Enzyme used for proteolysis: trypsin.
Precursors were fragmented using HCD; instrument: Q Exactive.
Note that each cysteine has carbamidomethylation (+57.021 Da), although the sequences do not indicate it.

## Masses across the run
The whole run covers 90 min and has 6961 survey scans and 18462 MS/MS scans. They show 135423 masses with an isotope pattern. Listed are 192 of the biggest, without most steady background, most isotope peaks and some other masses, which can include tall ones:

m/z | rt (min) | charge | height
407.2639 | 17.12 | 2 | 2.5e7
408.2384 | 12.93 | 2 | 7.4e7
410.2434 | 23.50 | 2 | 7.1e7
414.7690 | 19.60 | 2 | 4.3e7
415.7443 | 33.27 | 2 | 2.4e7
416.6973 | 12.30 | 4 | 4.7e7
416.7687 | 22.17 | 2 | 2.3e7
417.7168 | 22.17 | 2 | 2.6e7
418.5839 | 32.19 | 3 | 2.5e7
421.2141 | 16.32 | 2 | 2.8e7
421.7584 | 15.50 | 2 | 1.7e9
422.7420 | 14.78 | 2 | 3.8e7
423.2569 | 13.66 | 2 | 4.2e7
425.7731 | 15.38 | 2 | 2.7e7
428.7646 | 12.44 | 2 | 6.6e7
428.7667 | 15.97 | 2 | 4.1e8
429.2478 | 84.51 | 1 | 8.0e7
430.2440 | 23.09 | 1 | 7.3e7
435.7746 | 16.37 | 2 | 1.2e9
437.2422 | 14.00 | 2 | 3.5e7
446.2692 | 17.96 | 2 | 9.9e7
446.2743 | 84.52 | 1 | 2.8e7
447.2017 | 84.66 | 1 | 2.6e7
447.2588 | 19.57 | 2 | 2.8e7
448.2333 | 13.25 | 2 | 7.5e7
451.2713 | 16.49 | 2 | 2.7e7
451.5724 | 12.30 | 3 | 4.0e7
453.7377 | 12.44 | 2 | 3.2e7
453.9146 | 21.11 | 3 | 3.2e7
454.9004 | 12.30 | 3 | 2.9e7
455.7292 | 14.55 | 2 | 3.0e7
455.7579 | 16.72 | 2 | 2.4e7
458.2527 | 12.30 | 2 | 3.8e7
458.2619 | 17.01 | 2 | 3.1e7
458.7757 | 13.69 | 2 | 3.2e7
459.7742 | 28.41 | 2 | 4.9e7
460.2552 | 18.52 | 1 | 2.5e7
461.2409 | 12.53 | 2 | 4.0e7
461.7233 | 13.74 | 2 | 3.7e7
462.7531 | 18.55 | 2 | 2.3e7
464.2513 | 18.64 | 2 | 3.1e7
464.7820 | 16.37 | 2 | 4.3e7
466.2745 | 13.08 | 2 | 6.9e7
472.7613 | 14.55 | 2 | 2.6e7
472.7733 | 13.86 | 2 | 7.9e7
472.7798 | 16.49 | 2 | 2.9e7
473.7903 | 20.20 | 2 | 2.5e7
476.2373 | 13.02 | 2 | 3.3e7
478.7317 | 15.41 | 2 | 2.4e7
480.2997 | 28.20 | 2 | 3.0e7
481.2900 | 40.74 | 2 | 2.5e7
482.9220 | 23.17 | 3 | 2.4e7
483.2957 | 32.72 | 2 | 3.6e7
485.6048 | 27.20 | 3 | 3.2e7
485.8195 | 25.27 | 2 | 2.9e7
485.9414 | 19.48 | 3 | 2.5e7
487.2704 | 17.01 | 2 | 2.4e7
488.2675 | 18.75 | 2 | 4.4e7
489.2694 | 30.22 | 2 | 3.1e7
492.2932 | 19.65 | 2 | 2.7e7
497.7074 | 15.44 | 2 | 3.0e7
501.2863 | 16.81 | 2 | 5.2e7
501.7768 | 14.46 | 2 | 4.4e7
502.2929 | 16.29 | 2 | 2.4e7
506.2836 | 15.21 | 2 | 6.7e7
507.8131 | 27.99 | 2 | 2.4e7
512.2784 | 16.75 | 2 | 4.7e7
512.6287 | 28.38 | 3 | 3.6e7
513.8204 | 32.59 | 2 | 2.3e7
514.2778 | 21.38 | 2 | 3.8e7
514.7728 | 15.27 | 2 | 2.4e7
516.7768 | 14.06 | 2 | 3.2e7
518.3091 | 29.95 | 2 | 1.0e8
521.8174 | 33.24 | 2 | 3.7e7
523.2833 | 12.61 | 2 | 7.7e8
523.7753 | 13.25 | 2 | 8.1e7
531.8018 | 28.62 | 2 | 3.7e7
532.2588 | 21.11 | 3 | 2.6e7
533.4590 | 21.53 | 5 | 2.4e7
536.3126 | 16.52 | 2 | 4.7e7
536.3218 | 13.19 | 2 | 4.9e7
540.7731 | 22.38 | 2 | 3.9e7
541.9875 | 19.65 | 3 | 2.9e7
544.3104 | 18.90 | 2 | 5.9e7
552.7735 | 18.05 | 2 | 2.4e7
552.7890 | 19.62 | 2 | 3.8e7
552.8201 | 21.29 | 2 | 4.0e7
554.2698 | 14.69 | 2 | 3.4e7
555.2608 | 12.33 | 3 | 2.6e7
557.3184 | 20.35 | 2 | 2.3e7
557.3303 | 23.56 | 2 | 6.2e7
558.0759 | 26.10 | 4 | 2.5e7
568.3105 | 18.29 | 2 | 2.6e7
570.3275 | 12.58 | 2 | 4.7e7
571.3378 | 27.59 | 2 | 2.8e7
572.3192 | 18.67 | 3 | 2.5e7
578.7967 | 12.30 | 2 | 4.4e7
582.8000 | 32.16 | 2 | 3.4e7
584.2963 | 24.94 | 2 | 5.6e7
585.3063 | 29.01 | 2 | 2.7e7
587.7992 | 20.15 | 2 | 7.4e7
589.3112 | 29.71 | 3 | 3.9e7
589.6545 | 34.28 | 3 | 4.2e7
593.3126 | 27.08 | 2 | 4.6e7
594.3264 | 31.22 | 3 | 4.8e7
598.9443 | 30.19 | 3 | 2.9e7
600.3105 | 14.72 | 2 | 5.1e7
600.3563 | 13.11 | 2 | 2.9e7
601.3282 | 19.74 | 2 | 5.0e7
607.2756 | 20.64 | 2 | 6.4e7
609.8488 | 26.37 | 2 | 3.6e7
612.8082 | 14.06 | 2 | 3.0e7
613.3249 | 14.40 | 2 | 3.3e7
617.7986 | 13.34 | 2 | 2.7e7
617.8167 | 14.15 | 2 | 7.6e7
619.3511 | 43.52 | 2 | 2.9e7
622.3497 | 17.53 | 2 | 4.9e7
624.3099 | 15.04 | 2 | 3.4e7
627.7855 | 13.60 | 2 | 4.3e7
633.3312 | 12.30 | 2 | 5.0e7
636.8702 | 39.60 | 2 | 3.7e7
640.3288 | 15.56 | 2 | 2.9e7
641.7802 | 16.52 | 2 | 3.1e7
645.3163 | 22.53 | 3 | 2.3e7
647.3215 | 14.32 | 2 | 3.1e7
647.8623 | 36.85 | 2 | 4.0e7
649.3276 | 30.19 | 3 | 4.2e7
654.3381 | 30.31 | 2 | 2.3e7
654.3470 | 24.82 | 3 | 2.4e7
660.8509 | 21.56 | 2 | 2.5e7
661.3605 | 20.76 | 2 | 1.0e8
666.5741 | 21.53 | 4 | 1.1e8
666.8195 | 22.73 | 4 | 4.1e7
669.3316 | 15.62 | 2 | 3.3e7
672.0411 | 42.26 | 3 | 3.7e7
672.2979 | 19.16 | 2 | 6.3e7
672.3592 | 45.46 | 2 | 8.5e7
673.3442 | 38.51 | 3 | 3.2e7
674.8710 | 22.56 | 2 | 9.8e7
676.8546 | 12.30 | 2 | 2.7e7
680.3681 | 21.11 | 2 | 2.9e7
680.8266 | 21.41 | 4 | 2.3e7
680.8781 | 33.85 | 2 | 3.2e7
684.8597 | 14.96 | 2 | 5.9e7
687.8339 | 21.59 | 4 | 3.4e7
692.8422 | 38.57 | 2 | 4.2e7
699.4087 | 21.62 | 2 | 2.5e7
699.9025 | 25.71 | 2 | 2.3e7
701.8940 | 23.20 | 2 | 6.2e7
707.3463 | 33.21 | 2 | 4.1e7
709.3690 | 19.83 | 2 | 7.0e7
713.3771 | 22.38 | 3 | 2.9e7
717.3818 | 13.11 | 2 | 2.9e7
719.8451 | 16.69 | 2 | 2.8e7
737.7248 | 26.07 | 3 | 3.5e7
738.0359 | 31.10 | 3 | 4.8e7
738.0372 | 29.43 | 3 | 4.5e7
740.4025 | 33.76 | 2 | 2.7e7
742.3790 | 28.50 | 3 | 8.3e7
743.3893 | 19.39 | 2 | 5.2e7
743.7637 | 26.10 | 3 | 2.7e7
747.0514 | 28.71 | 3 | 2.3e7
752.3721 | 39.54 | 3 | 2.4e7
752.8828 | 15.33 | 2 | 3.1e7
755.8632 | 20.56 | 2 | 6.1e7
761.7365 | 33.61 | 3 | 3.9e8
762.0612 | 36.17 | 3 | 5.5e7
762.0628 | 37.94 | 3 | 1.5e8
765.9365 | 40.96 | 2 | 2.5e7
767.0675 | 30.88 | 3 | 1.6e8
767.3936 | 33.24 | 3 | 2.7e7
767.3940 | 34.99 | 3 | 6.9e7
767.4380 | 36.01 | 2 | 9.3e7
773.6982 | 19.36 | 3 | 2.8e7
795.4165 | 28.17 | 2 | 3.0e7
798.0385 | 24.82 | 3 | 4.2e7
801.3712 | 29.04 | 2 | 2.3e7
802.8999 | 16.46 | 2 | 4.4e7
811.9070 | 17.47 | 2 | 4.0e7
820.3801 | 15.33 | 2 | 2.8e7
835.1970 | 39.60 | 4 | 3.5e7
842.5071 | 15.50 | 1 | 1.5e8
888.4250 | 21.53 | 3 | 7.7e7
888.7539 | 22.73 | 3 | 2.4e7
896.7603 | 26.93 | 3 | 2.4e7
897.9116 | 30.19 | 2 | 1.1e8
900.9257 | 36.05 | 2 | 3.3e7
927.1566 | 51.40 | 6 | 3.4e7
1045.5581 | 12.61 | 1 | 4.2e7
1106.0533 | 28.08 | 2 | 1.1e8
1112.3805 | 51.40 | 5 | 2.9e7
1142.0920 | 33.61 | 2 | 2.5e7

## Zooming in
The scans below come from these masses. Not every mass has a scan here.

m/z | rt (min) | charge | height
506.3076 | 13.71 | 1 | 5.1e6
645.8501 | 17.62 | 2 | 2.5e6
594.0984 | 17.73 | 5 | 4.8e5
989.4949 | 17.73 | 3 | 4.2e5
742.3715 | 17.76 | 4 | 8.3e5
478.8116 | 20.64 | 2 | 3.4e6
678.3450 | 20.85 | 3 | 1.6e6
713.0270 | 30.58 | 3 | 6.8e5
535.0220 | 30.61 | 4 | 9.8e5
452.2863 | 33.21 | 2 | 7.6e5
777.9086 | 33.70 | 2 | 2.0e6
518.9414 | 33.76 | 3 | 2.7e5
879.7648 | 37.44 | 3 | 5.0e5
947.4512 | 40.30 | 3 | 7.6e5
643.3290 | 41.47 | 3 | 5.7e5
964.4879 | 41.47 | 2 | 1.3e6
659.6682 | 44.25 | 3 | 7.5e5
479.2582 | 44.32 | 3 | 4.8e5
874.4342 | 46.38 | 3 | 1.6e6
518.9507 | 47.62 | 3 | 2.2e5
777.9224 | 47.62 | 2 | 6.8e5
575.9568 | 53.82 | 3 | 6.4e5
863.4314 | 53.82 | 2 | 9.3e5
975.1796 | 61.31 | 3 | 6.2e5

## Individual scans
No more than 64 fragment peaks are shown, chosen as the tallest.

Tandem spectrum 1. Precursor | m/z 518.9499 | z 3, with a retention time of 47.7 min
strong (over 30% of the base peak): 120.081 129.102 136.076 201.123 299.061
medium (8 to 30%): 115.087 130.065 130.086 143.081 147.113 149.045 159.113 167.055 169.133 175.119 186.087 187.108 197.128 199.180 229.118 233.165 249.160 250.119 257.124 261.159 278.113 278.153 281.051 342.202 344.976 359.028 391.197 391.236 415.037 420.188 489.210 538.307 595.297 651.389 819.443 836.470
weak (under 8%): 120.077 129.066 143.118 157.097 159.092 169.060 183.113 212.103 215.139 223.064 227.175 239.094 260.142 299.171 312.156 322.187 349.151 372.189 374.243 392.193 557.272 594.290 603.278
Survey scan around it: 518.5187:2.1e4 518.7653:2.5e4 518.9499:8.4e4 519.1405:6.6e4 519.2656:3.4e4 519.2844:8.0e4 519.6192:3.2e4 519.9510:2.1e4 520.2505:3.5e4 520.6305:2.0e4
Candidate: AANYLSVGQLFLMK (confidence 0.99)
Peak labels: a2 (115.087) | Imm-F (120.081) | y1-H2O (129.102) | y1-NH3 (130.086) | Imm-Y (136.076) | b2 (143.081) | y1 (147.113) | b3 (257.124) | y2-H2O (260.142) | y2 (278.153) | internal GQL (299.171) | internal ANY (349.151) | internal SVGQ (372.189) | internal LFL (374.243) | internal NYL (391.197) | y3 (391.236) | a4 (392.193) | b4 (420.188) | y4 (538.307) | b6-NH3 (603.278) | y5 (651.389) | y7-NH3 (819.443) | y7 (836.470)

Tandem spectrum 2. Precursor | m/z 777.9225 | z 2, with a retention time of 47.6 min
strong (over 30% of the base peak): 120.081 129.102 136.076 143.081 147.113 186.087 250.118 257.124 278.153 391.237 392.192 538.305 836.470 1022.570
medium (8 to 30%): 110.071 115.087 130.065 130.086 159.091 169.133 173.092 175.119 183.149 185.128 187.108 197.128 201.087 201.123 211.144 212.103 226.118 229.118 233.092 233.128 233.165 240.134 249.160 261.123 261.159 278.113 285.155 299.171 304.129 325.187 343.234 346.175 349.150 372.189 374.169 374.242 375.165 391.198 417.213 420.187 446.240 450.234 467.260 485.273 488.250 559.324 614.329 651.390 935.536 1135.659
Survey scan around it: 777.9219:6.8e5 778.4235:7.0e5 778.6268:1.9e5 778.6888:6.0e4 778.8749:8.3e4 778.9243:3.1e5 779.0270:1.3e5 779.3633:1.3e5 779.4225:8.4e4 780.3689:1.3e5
Same neutral mass as scan 1, in a different charge state and at about the same time. Recurring here: scan 1's b3, b4, y1, y2, y3, y4, y5 and y7.
Candidate: AANYLSVGQLFLMK (confidence 0.99)
Peak labels: a2 (115.087) | Imm-F (120.081) | y1-H2O (129.102) | y1-NH3 (130.086) | Imm-Y (136.076) | b2 (143.081) | y1 (147.113) | internal AN (186.087) | internal SV (187.108) | internal LS (201.123) | internal LF-CO (233.165) | internal NY-CO (250.118) | b3 (257.124) | y2-NH3 (261.123) | internal LF (261.159) | internal NY (278.113) | y2 (278.153) | internal VGQ (285.155) | internal GQL (299.171) | internal ANY (349.150) | internal SVGQ (372.189) | internal LFL (374.242) | internal NYL (391.198) | y3 (391.237) | a4 (392.192) | b4 (420.187) | internal GQLF (446.240) | y4 (538.305) | y10-H2O++ (559.324) | y5 (651.390) | y7 (836.470) | y8 (935.536) | y9 (1022.570) | y10 (1135.659)

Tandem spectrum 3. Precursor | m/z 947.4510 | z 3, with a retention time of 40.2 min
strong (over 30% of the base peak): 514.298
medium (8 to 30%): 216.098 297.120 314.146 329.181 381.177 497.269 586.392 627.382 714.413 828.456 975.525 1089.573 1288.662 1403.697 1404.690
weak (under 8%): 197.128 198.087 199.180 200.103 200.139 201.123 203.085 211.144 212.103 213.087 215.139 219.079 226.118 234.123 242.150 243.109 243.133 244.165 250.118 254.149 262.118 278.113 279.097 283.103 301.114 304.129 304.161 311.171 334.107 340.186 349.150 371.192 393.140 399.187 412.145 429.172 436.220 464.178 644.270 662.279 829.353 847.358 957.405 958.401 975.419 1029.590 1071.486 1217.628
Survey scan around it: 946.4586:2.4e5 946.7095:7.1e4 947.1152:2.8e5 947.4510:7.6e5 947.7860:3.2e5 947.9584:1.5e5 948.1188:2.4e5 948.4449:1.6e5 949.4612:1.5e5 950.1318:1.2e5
Candidate: QSLSMDGQQIANYDAQNFNSLPIER via the M+1 peak (confidence 0.50) or QSLSMDGQQIANYDAQNFNSLPLER via the M+1 peak (confidence 0.50)
Peak labels, taking the likeliest candidate: b2-H2O (198.087) | internal AQ (200.103) | internal SL (201.123) | internal LP (211.144) | internal IE-CO (215.139) | b2 (216.098) | internal SM (219.079) | internal NF-CO (234.123) | internal QI (242.150) | internal QN (243.109) | internal IE (243.133) | internal NY-CO (250.118) | internal NF (262.118) | internal NY (278.113) | internal YD (279.097) | internal DGQ (301.114) | y2 (304.161) | b3-H2O (311.171) | internal GQQ (314.146) | b3 (329.181) | internal SMD (334.107) | internal PIE (340.186) | internal ANY (349.150) | internal NYD (393.140) | b4-NH3 (399.187) | internal DGQQ (429.172) | internal ANYD (464.178) | y4-NH3 (497.269) | y4 (514.298) | y5 (627.382) | b6-H2O (644.270) | b6 (662.279) | y6 (714.413) | y7 (828.456) | b8-H2O (829.353) | b8 (847.358) | b9-H2O (957.405) | b9-NH3 (958.401) | b9 (975.419) | y8 (975.525) | b10-NH3 (1071.486) | y9 (1089.573) | y10 (1217.628) | y11 (1288.662) | y12 (1403.697) | y12 isotope (1404.690)

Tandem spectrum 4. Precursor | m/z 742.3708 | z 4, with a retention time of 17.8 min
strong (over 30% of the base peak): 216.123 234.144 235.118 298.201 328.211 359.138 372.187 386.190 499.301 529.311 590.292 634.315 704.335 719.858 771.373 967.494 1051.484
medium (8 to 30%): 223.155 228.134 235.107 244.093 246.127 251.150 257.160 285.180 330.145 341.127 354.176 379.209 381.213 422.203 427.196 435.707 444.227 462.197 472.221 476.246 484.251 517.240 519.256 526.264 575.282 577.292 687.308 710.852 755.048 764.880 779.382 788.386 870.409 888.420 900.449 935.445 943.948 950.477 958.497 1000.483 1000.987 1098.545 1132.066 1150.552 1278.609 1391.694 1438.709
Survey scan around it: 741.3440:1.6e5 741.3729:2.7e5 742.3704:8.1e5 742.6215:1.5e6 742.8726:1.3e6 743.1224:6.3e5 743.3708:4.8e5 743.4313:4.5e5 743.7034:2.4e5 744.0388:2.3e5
Candidate: KGADFANPSYVQIHPTCIPVHGTNQSK (confidence 0.99)
Peak labels: internal IH-CO (223.155) | internal VQ (228.134) | y2 (234.144) | internal HP (235.118) | internal GAD (244.093) | internal IH (251.150) | b3 (257.160) | internal PTC-H2O (341.127) | b4-H2O (354.176) | internal PTC (359.138) | b4 (372.187) | internal QIH (379.209) | y7++ (386.190) | b9-H2O++ (435.707) | internal NPSY (462.197) | internal PTCI (472.221) | y4 (476.246) | y9++ (484.251) | b10-H2O++ (517.240) | b5 (519.256) | internal PSYVQ (575.282) | y5 (577.292) | b6 (590.292) | y6 (634.315) | b7-NH3 (687.308) | b7 (704.335) | y13-H2O++ (710.852) | y13++ (719.858) | y20+++ (755.048) | b14++ (764.880) | y7 (771.373) | y14-H2O++ (779.382) | y14++ (788.386) | b9-H2O (870.409) | b9 (888.420) | y16-NH3++ (900.449) | b17++ (943.948) | y9-NH3 (950.477) | y17++ (958.497) | y9 (967.494) | b18++ (1000.483) | b18++ isotope (1000.987) | b10 (1051.484) | b20++ (1098.545) | y20++ (1132.066) | b11 (1150.552) | b12 (1278.609) | b13 (1391.694) | y13 (1438.709)

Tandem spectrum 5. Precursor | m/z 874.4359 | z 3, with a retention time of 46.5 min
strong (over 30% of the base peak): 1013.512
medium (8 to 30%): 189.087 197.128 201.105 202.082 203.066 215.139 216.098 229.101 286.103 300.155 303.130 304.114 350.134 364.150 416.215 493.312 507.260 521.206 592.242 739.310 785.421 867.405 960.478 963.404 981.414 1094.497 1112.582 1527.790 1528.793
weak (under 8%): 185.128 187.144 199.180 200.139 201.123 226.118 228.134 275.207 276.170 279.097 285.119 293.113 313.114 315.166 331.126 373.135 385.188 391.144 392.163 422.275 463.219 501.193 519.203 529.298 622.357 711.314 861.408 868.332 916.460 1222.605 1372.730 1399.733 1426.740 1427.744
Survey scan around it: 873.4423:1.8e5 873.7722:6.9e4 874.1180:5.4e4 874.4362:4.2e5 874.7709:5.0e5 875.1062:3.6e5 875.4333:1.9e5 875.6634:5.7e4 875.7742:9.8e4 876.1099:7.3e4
Candidate: TSDSQYDALITSNLVPMYEAFKK (confidence 0.99)
Peak labels: internal AL (185.128) | internal IT-CO (187.144) | b2 (189.087) | internal VP (197.128) | internal NL-CO (200.139) | internal PM-CO (201.105) | internal SN (202.082) | internal SD (203.066) | internal IT (215.139) | internal SQ (216.098) | internal NL (228.134) | internal PM (229.101) | y2 (275.207) | internal FK (276.170) | internal YD (279.097) | internal TSN-H2O (285.119) | b3-H2O (286.103) | internal YE (293.113) | internal DAL (300.155) | internal TSN (303.130) | b3 (304.114) | internal DSQ-H2O (313.114) | internal SNL (315.166) | internal DSQ (331.126) | internal YDA (350.134) | internal YEA (364.150) | b4-H2O (373.135) | b4 (391.144) | internal PMY (392.163) | internal ITSN (416.215) | y3 (422.275) | internal YDAL (463.219) | y4 (493.312) | b5-H2O (501.193) | y8++ (507.260) | b5 (519.203) | internal PMYE (521.206) | internal PMYEA (592.242) | y5 (622.357) | internal PMYEAF (739.310) | y6 (785.421) | b8 (868.332) | y7 (916.460) | b9-H2O (963.404) | b9 (981.414) | y8 (1013.512) | b10 (1094.497) | y9 (1112.582) | y12 (1426.740) | y12 isotope (1427.744) | y13 (1527.790) | y13 isotope (1528.793)

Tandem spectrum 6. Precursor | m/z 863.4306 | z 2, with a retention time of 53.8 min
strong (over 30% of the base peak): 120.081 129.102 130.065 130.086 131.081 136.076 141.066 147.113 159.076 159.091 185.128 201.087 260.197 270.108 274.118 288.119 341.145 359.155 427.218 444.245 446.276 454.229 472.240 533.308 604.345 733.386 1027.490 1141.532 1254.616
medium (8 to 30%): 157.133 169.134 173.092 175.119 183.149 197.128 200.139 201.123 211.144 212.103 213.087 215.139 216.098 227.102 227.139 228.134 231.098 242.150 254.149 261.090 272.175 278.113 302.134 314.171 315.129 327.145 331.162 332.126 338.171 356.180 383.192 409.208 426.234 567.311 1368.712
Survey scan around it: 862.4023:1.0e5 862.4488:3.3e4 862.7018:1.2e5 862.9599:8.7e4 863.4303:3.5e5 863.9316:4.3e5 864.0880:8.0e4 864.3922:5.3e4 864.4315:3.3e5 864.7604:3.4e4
Candidate: GTEALLNYMEASWLK (confidence 0.99)
Peak labels: y1-H2O (129.102) | y1-NH3 (130.086) | a2 (131.081) | Imm-Y (136.076) | b2-H2O (141.066) | y1 (147.113) | internal AL-CO (157.133) | b2 (159.076) | Imm-W (159.091) | internal EA-CO (173.092) | internal AL (185.128) | internal LN-CO (200.139) | internal EA (201.087) | internal TE-H2O (213.087) | internal LN (228.134) | internal TE (231.098) | y2 (260.197) | internal ME (261.090) | b3-H2O (270.108) | internal SW (274.118) | internal NY (278.113) | b3 (288.119) | internal TEA (302.134) | internal EAL (314.171) | a4 (331.162) | internal MEA (332.126) | b4-H2O (341.145) | b4 (359.155) | a5 (444.245) | y3 (446.276) | b5-H2O (454.229) | b5 (472.240) | y4 (533.308) | b6-H2O (567.311) | y5 (604.345) | y6 (733.386) | y8 (1027.490) | y9 (1141.532) | y10 (1254.616)

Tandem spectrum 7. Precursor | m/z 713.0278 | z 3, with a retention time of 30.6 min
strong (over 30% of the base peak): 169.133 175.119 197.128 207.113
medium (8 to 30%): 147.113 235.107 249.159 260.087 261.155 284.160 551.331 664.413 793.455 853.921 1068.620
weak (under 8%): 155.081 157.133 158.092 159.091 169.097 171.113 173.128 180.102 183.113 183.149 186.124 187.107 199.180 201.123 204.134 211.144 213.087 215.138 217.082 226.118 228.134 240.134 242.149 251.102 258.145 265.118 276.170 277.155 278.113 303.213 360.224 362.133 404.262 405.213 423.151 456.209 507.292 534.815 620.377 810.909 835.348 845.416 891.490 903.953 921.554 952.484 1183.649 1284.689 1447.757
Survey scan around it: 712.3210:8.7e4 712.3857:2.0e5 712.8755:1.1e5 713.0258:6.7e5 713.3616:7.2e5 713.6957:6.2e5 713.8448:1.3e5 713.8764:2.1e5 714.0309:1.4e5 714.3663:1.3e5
Candidate: AYPVSGDYTDFKELFTKR (confidence 0.99)
Peak labels: y1-NH3 (158.092) | y1 (175.119) | a2 (207.113) | b2 (235.107) | internal SGD (260.087) | y4++ (276.170) | internal PVS (284.160) | y2 (303.213) | y3 (404.262) | internal FKE (405.213) | internal SGDY (423.151) | internal PVSGD (456.209) | y8++ (534.815) | y4 (551.331) | y5 (664.413) | y6 (793.455) | y14-NH3++ (845.416) | y14++ (853.921) | y7 (921.554) | y8 (1068.620) | y9 (1183.649) | y10 (1284.689) | y11 (1447.757)

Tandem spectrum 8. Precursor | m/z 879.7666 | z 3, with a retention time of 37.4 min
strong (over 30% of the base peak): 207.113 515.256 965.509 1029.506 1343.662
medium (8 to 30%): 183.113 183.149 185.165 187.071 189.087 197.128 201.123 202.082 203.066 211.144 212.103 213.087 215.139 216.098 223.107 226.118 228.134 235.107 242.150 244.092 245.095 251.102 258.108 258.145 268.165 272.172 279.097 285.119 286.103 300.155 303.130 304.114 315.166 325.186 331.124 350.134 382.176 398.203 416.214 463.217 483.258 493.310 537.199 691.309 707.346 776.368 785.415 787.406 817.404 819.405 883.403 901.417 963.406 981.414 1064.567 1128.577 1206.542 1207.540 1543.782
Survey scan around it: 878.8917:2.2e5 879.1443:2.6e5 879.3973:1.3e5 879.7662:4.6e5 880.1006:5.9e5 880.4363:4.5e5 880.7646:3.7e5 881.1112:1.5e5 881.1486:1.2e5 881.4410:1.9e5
Against scan 5, the neutral mass is about 15.99 Da heavier. The peaks in common include scan 5's b2, b3, b9, y4 and y6. Shifted by that mass, divided by the ion's charge: that scan's y8 to 1029.506, y8++ to 515.256, y9 to 1128.577, y13 to 1543.782.
Candidate: TSDSQYDALITSNLVPM[Oxidation]YEAFKK (confidence 0.90)
Peak labels: b2 (189.087) | internal TSN-H2O (285.119) | b3-H2O (286.103) | internal DAL (300.155) | internal TSN (303.130) | b3 (304.114) | internal SNL (315.166) | internal DSQ (331.124) | internal YDA (350.134) | internal ITSN (416.214) | internal YDAL (463.217) | y8-CH4SO++ (483.258) | y4 (493.310) | y8++ (515.256) | internal PM[Oxidation]YE (537.199) | y6 (785.415) | b9-H2O (963.406) | y8-CH4SO (965.509) | b9 (981.414) | y8 (1029.506) | y9 (1128.577) | y13 (1543.782)

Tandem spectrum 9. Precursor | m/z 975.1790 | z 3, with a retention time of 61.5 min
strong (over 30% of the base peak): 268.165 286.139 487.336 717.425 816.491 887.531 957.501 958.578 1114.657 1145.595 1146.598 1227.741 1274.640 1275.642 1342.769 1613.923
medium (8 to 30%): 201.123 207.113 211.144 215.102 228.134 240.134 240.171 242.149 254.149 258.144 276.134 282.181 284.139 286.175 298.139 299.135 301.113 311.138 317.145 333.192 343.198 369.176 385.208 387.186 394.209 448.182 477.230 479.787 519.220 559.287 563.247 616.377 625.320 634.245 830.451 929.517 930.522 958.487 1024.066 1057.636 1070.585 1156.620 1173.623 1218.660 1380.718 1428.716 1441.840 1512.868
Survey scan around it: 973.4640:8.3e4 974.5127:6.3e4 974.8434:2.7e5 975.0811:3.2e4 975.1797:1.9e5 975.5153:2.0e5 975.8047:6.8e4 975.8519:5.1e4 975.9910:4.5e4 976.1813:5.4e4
Candidate: RLQEGFVVTDEPGIYFIPALIDDWK via the M+2 peak (confidence 0.90)
Peak labels: y2 (333.192) | y4 (563.247) | b7 (830.451) | b8 (929.517) | b8 isotope (930.522) | y8 (957.501) | y9 (1070.585) | b10 (1145.595) | b10 isotope (1146.598) | b11 (1274.640) | b11 isotope (1275.642) | y11 (1380.718) | b13 (1428.716)

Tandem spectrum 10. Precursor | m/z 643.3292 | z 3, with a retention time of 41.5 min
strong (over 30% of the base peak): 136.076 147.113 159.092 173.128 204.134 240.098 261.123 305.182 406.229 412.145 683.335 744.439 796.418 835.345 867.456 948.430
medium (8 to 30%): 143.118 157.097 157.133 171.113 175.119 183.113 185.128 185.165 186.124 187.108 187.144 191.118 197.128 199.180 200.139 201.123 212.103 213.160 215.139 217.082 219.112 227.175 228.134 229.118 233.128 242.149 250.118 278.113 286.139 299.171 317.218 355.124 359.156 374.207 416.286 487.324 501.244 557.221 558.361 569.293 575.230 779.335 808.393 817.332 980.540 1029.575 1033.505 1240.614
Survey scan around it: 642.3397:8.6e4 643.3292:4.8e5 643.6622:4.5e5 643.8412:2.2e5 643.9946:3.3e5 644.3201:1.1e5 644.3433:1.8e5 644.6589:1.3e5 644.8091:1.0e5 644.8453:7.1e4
Candidate: VGSDTDPYLLALNYTTGK (confidence 0.99)
Peak labels: Imm-Y (136.076) | y1 (147.113) | b2 (157.097) | internal LA-CO (157.133) | internal LA (185.128) | y2-H2O (186.124) | y2-NH3 (187.108) | internal LL-CO (199.180) | internal LN-CO (200.139) | y2 (204.134) | internal DT (217.082) | internal LL (227.175) | internal LN (228.134) | internal PY-CO (233.128) | internal NY-CO (250.118) | internal PY (261.123) | internal NY (278.113) | internal ALN (299.171) | y3 (305.182) | b4 (359.156) | internal PYL (374.207) | y4 (406.229) | b6-H2O (557.221) | y5 (569.293) | b6 (575.230) | y6 (683.335) | y7 (796.418) | b8-H2O (817.332) | b8 (835.345) | y8 (867.456) | b9 (948.430) | y9 (980.540)

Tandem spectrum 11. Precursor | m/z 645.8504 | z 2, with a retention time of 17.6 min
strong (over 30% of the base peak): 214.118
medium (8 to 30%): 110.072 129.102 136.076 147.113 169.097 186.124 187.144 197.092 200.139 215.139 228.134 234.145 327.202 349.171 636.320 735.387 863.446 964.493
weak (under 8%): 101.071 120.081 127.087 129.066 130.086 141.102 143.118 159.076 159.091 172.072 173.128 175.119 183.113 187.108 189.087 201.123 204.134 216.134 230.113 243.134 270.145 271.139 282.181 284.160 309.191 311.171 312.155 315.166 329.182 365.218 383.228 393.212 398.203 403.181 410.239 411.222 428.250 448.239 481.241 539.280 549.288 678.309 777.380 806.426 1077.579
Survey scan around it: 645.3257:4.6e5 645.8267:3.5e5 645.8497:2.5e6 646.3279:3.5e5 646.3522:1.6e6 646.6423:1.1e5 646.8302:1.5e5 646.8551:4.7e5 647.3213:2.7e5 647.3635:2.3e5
Candidate: VNLTGAVSTVDSK (confidence 0.99)
Peak labels: internal GA-CO (101.071) | internal GA (129.066) | y1-H2O (129.102) | y1-NH3 (130.086) | y1 (147.113) | internal TG (159.076) | internal VS-H2O (169.097) | internal TV-CO (173.128) | internal TV-H2O (183.113) | a2 (186.124) | internal VS (187.108) | internal LT-CO (187.144) | internal ST (189.087) | b2-NH3 (197.092) | internal NL-CO (200.139) | internal TV (201.123) | b2 (214.118) | internal LT (215.139) | y2-H2O (216.134) | internal NL (228.134) | internal TGA (230.113) | y2 (234.145) | b3-H2O (309.191) | internal NLT-H2O (311.171) | internal GAVS (315.166) | b3 (327.202) | internal NLT (329.182) | y3 (349.171) | internal STVD (403.181) | b4-H2O (410.239) | b4-NH3 (411.222) | b4 (428.250) | y4 (448.239) | b6-NH3 (539.280) | y5 (549.288) | y6 (636.320) | y7 (735.387) | y8 (806.426) | y9 (863.446) | y10 (964.493) | y11 (1077.579)

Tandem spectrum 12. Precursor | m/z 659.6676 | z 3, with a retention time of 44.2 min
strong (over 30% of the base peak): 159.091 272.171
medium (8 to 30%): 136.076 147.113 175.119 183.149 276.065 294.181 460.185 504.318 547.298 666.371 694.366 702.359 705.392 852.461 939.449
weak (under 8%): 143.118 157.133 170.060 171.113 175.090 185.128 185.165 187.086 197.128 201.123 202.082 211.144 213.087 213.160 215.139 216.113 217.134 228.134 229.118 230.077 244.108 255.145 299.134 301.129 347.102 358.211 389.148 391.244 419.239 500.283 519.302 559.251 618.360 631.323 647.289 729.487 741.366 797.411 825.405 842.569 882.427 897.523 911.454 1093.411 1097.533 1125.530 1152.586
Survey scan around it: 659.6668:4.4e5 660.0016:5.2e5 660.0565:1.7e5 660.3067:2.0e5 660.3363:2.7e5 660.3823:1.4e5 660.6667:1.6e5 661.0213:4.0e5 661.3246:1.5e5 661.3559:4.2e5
Candidate: RYVQFMGGWFSNPIFK (confidence 0.99)
Peak labels: Imm-Y (136.076) | y1 (147.113) | Imm-W (159.091) | y2 (294.181) | internal SNP (299.134) | internal GGW (301.129) | internal PIF (358.211) | a3 (391.244) | b3 (419.239) | y4 (504.318) | a4 (519.302) | b4 (547.298) | y5 (618.360) | a5 (666.371) | b5 (694.366) | y6 (705.392) | a6 (797.411) | b6 (825.405) | y7 (852.461) | b7 (882.427) | a8 (911.454) | b8 (939.449) | a9 (1097.533) | b9 (1125.530) | y10 (1152.586)

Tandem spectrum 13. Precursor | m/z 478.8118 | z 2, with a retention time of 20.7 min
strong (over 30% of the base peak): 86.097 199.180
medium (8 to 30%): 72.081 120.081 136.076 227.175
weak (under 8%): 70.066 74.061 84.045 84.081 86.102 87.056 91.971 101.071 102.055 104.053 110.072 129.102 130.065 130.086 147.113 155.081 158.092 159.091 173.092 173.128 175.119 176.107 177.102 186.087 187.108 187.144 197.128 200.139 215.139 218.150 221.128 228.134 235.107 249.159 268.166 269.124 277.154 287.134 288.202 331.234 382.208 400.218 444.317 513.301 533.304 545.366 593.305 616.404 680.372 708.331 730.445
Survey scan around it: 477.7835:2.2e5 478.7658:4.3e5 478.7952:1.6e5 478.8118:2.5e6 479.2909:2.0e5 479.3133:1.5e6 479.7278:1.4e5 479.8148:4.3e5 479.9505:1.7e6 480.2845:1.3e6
Candidate: LLNATLIAK (confidence 0.99)
Peak labels: Imm-T (74.061) | Imm-K-NH3 (84.081) | Imm-L/I (86.097) | Imm-N (87.056) | y1-H2O (129.102) | y1-NH3 (130.086) | y1 (147.113) | internal AT-H2O (155.081) | internal NA-CO (158.092) | internal AT (173.092) | internal NA (186.087) | internal TL-CO (187.144) | internal TL-H2O (197.128) | a2 (199.180) | y2-H2O (200.139) | internal TL (215.139) | y2 (218.150) | b2 (227.175) | internal LN (228.134) | internal NAT-H2O (269.124) | internal NAT (287.134) | y3 (331.234) | internal LNAT (400.218) | y4 (444.317) | b5 (513.301) | y5 (545.366) | y6 (616.404) | y7 (730.445)

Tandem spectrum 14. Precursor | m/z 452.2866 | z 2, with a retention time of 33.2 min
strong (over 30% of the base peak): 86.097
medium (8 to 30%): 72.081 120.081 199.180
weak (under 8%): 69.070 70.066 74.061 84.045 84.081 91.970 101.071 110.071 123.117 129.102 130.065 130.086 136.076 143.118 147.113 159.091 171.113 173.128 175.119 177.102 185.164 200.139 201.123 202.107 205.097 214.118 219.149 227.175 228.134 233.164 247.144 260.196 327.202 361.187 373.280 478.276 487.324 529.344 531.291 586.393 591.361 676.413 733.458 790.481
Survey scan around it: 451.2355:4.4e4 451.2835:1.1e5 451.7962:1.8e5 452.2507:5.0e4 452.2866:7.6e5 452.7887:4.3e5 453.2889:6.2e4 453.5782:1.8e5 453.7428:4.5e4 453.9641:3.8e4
Candidate: LGFVNLLK (confidence 0.98)
Peak labels: Imm-V (72.081) | Imm-K-NH3 (84.081) | Imm-L/I (86.097) | Imm-F (120.081) | y1-H2O (129.102) | y1-NH3 (130.086) | a2 (143.118) | y1 (147.113) | b2 (171.113) | internal GF-CO (177.102) | internal LL-CO (199.180) | internal NL-CO (200.139) | internal GF (205.097) | internal VN (214.118) | internal FV-CO (219.149) | internal LL (227.175) | internal NL (228.134) | internal FV (247.144) | y2 (260.196) | internal VNL (327.202) | internal FVN (361.187) | y3 (373.280) | y4 (487.324) | b5 (531.291) | y5 (586.393) | y6 (733.458) | y7 (790.481)

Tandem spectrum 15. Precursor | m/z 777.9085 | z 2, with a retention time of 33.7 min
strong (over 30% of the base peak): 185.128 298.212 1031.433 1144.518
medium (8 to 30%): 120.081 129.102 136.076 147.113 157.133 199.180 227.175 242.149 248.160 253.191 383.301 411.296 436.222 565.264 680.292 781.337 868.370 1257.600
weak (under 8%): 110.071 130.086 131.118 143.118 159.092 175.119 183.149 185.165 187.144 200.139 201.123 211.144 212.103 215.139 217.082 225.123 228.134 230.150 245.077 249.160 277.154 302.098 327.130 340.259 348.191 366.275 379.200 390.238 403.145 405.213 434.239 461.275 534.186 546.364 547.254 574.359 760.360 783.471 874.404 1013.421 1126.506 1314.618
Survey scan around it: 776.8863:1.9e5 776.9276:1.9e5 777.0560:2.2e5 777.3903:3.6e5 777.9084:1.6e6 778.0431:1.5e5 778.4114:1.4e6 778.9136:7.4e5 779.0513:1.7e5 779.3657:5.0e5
Candidate: LALIIYSTDEGMTK (confidence 0.99)
Peak labels: y1-H2O (129.102) | y1-NH3 (130.086) | Imm-Y (136.076) | y1 (147.113) | a2 (157.133) | b2 (185.128) | internal LI-CO (199.180) | internal TD (217.082) | internal LI (227.175) | y2-H2O (230.150) | internal DE (245.077) | y2 (248.160) | internal IY-CO (249.160) | internal IY (277.154) | b3 (298.212) | internal DEG (302.098) | internal LII (340.259) | y3 (379.200) | a4 (383.301) | internal IIY (390.238) | internal TDEG (403.145) | b4 (411.296) | y4 (436.222) | y5-H2O (547.254) | y5 (565.264) | y6 (680.292) | y7 (781.337) | y8 (868.370) | y9-H2O (1013.421) | y9 (1031.433) | y10-H2O (1126.506) | y10 (1144.518) | y11 (1257.600)

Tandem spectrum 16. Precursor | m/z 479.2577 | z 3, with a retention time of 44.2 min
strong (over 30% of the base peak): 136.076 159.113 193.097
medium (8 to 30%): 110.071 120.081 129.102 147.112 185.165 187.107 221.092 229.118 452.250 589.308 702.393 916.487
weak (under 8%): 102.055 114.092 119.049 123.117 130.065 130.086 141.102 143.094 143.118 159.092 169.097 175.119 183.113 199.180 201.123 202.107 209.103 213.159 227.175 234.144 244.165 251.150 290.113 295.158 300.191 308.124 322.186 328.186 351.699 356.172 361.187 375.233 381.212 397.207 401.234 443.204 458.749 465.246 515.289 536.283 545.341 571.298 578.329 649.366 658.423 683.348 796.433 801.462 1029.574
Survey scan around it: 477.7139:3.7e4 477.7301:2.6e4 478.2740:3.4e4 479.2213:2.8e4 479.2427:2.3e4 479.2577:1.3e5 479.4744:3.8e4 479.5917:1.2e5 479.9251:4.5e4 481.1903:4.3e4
Candidate: GYSVLDVIHAFSK (confidence 0.99)
Peak labels: Imm-H (110.071) | Imm-F (120.081) | y1-H2O (129.102) | y1-NH3 (130.086) | Imm-Y (136.076) | y1 (147.112) | internal SV-CO (159.113) | internal SV-H2O (169.097) | internal VL-CO (185.165) | internal SV (187.107) | a2 (193.097) | internal LD-CO (201.123) | internal HA (209.103) | internal VL (213.159) | b2 (221.092) | internal LD (229.118) | y2 (234.144) | internal IH (251.150) | b3-H2O (290.113) | y5++ (295.158) | internal SVL (300.191) | b3 (308.124) | internal IHA (322.186) | internal VLD (328.186) | y6++ (351.699) | internal HAF (356.172) | y3 (381.212) | y7++ (401.234) | internal HAFS (443.204) | y4 (452.250) | y8++ (458.749) | internal DVIH (465.246) | y9++ (515.289) | y5-H2O (571.298) | y5 (589.308) | y6 (702.393) | y7 (801.462) | y8 (916.487) | y9 (1029.574)

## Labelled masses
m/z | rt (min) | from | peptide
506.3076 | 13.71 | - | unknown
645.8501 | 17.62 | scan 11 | VNLTGAVSTVDSK
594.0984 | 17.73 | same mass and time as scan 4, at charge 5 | KGADFANPSYVQIHPTCIPVHGTNQSK
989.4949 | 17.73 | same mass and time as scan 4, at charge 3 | KGADFANPSYVQIHPTCIPVHGTNQSK
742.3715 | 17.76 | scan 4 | KGADFANPSYVQIHPTCIPVHGTNQSK
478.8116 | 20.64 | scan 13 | LLNATLIAK
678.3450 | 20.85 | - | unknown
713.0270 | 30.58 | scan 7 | AYPVSGDYTDFKELFTKR
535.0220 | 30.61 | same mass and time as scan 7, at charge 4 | AYPVSGDYTDFKELFTKR
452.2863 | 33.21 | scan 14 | LGFVNLLK
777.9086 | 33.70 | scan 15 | LALIIYSTDEGMTK
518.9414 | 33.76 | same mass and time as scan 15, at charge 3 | LALIIYSTDEGMTK
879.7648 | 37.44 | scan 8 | TSDSQYDALITSNLVPM[Oxidation]YEAFKK
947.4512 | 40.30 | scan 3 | QSLSMDGQQIANYDAQNFNSLPIER via the M+1 peak (I or L uncertain)
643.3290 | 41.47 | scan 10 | VGSDTDPYLLALNYTTGK
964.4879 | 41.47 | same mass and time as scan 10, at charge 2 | VGSDTDPYLLALNYTTGK
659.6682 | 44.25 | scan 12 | RYVQFMGGWFSNPIFK
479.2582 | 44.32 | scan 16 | GYSVLDVIHAFSK
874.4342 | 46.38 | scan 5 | TSDSQYDALITSNLVPMYEAFKK
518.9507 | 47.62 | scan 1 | AANYLSVGQLFLMK
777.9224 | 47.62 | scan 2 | AANYLSVGQLFLMK
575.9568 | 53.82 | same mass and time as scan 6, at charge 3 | GTEALLNYMEASWLK
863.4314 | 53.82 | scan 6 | GTEALLNYMEASWLK
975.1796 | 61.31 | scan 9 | RLQEGFVVTDEPGIYFIPALIDDWK via the M+2 peak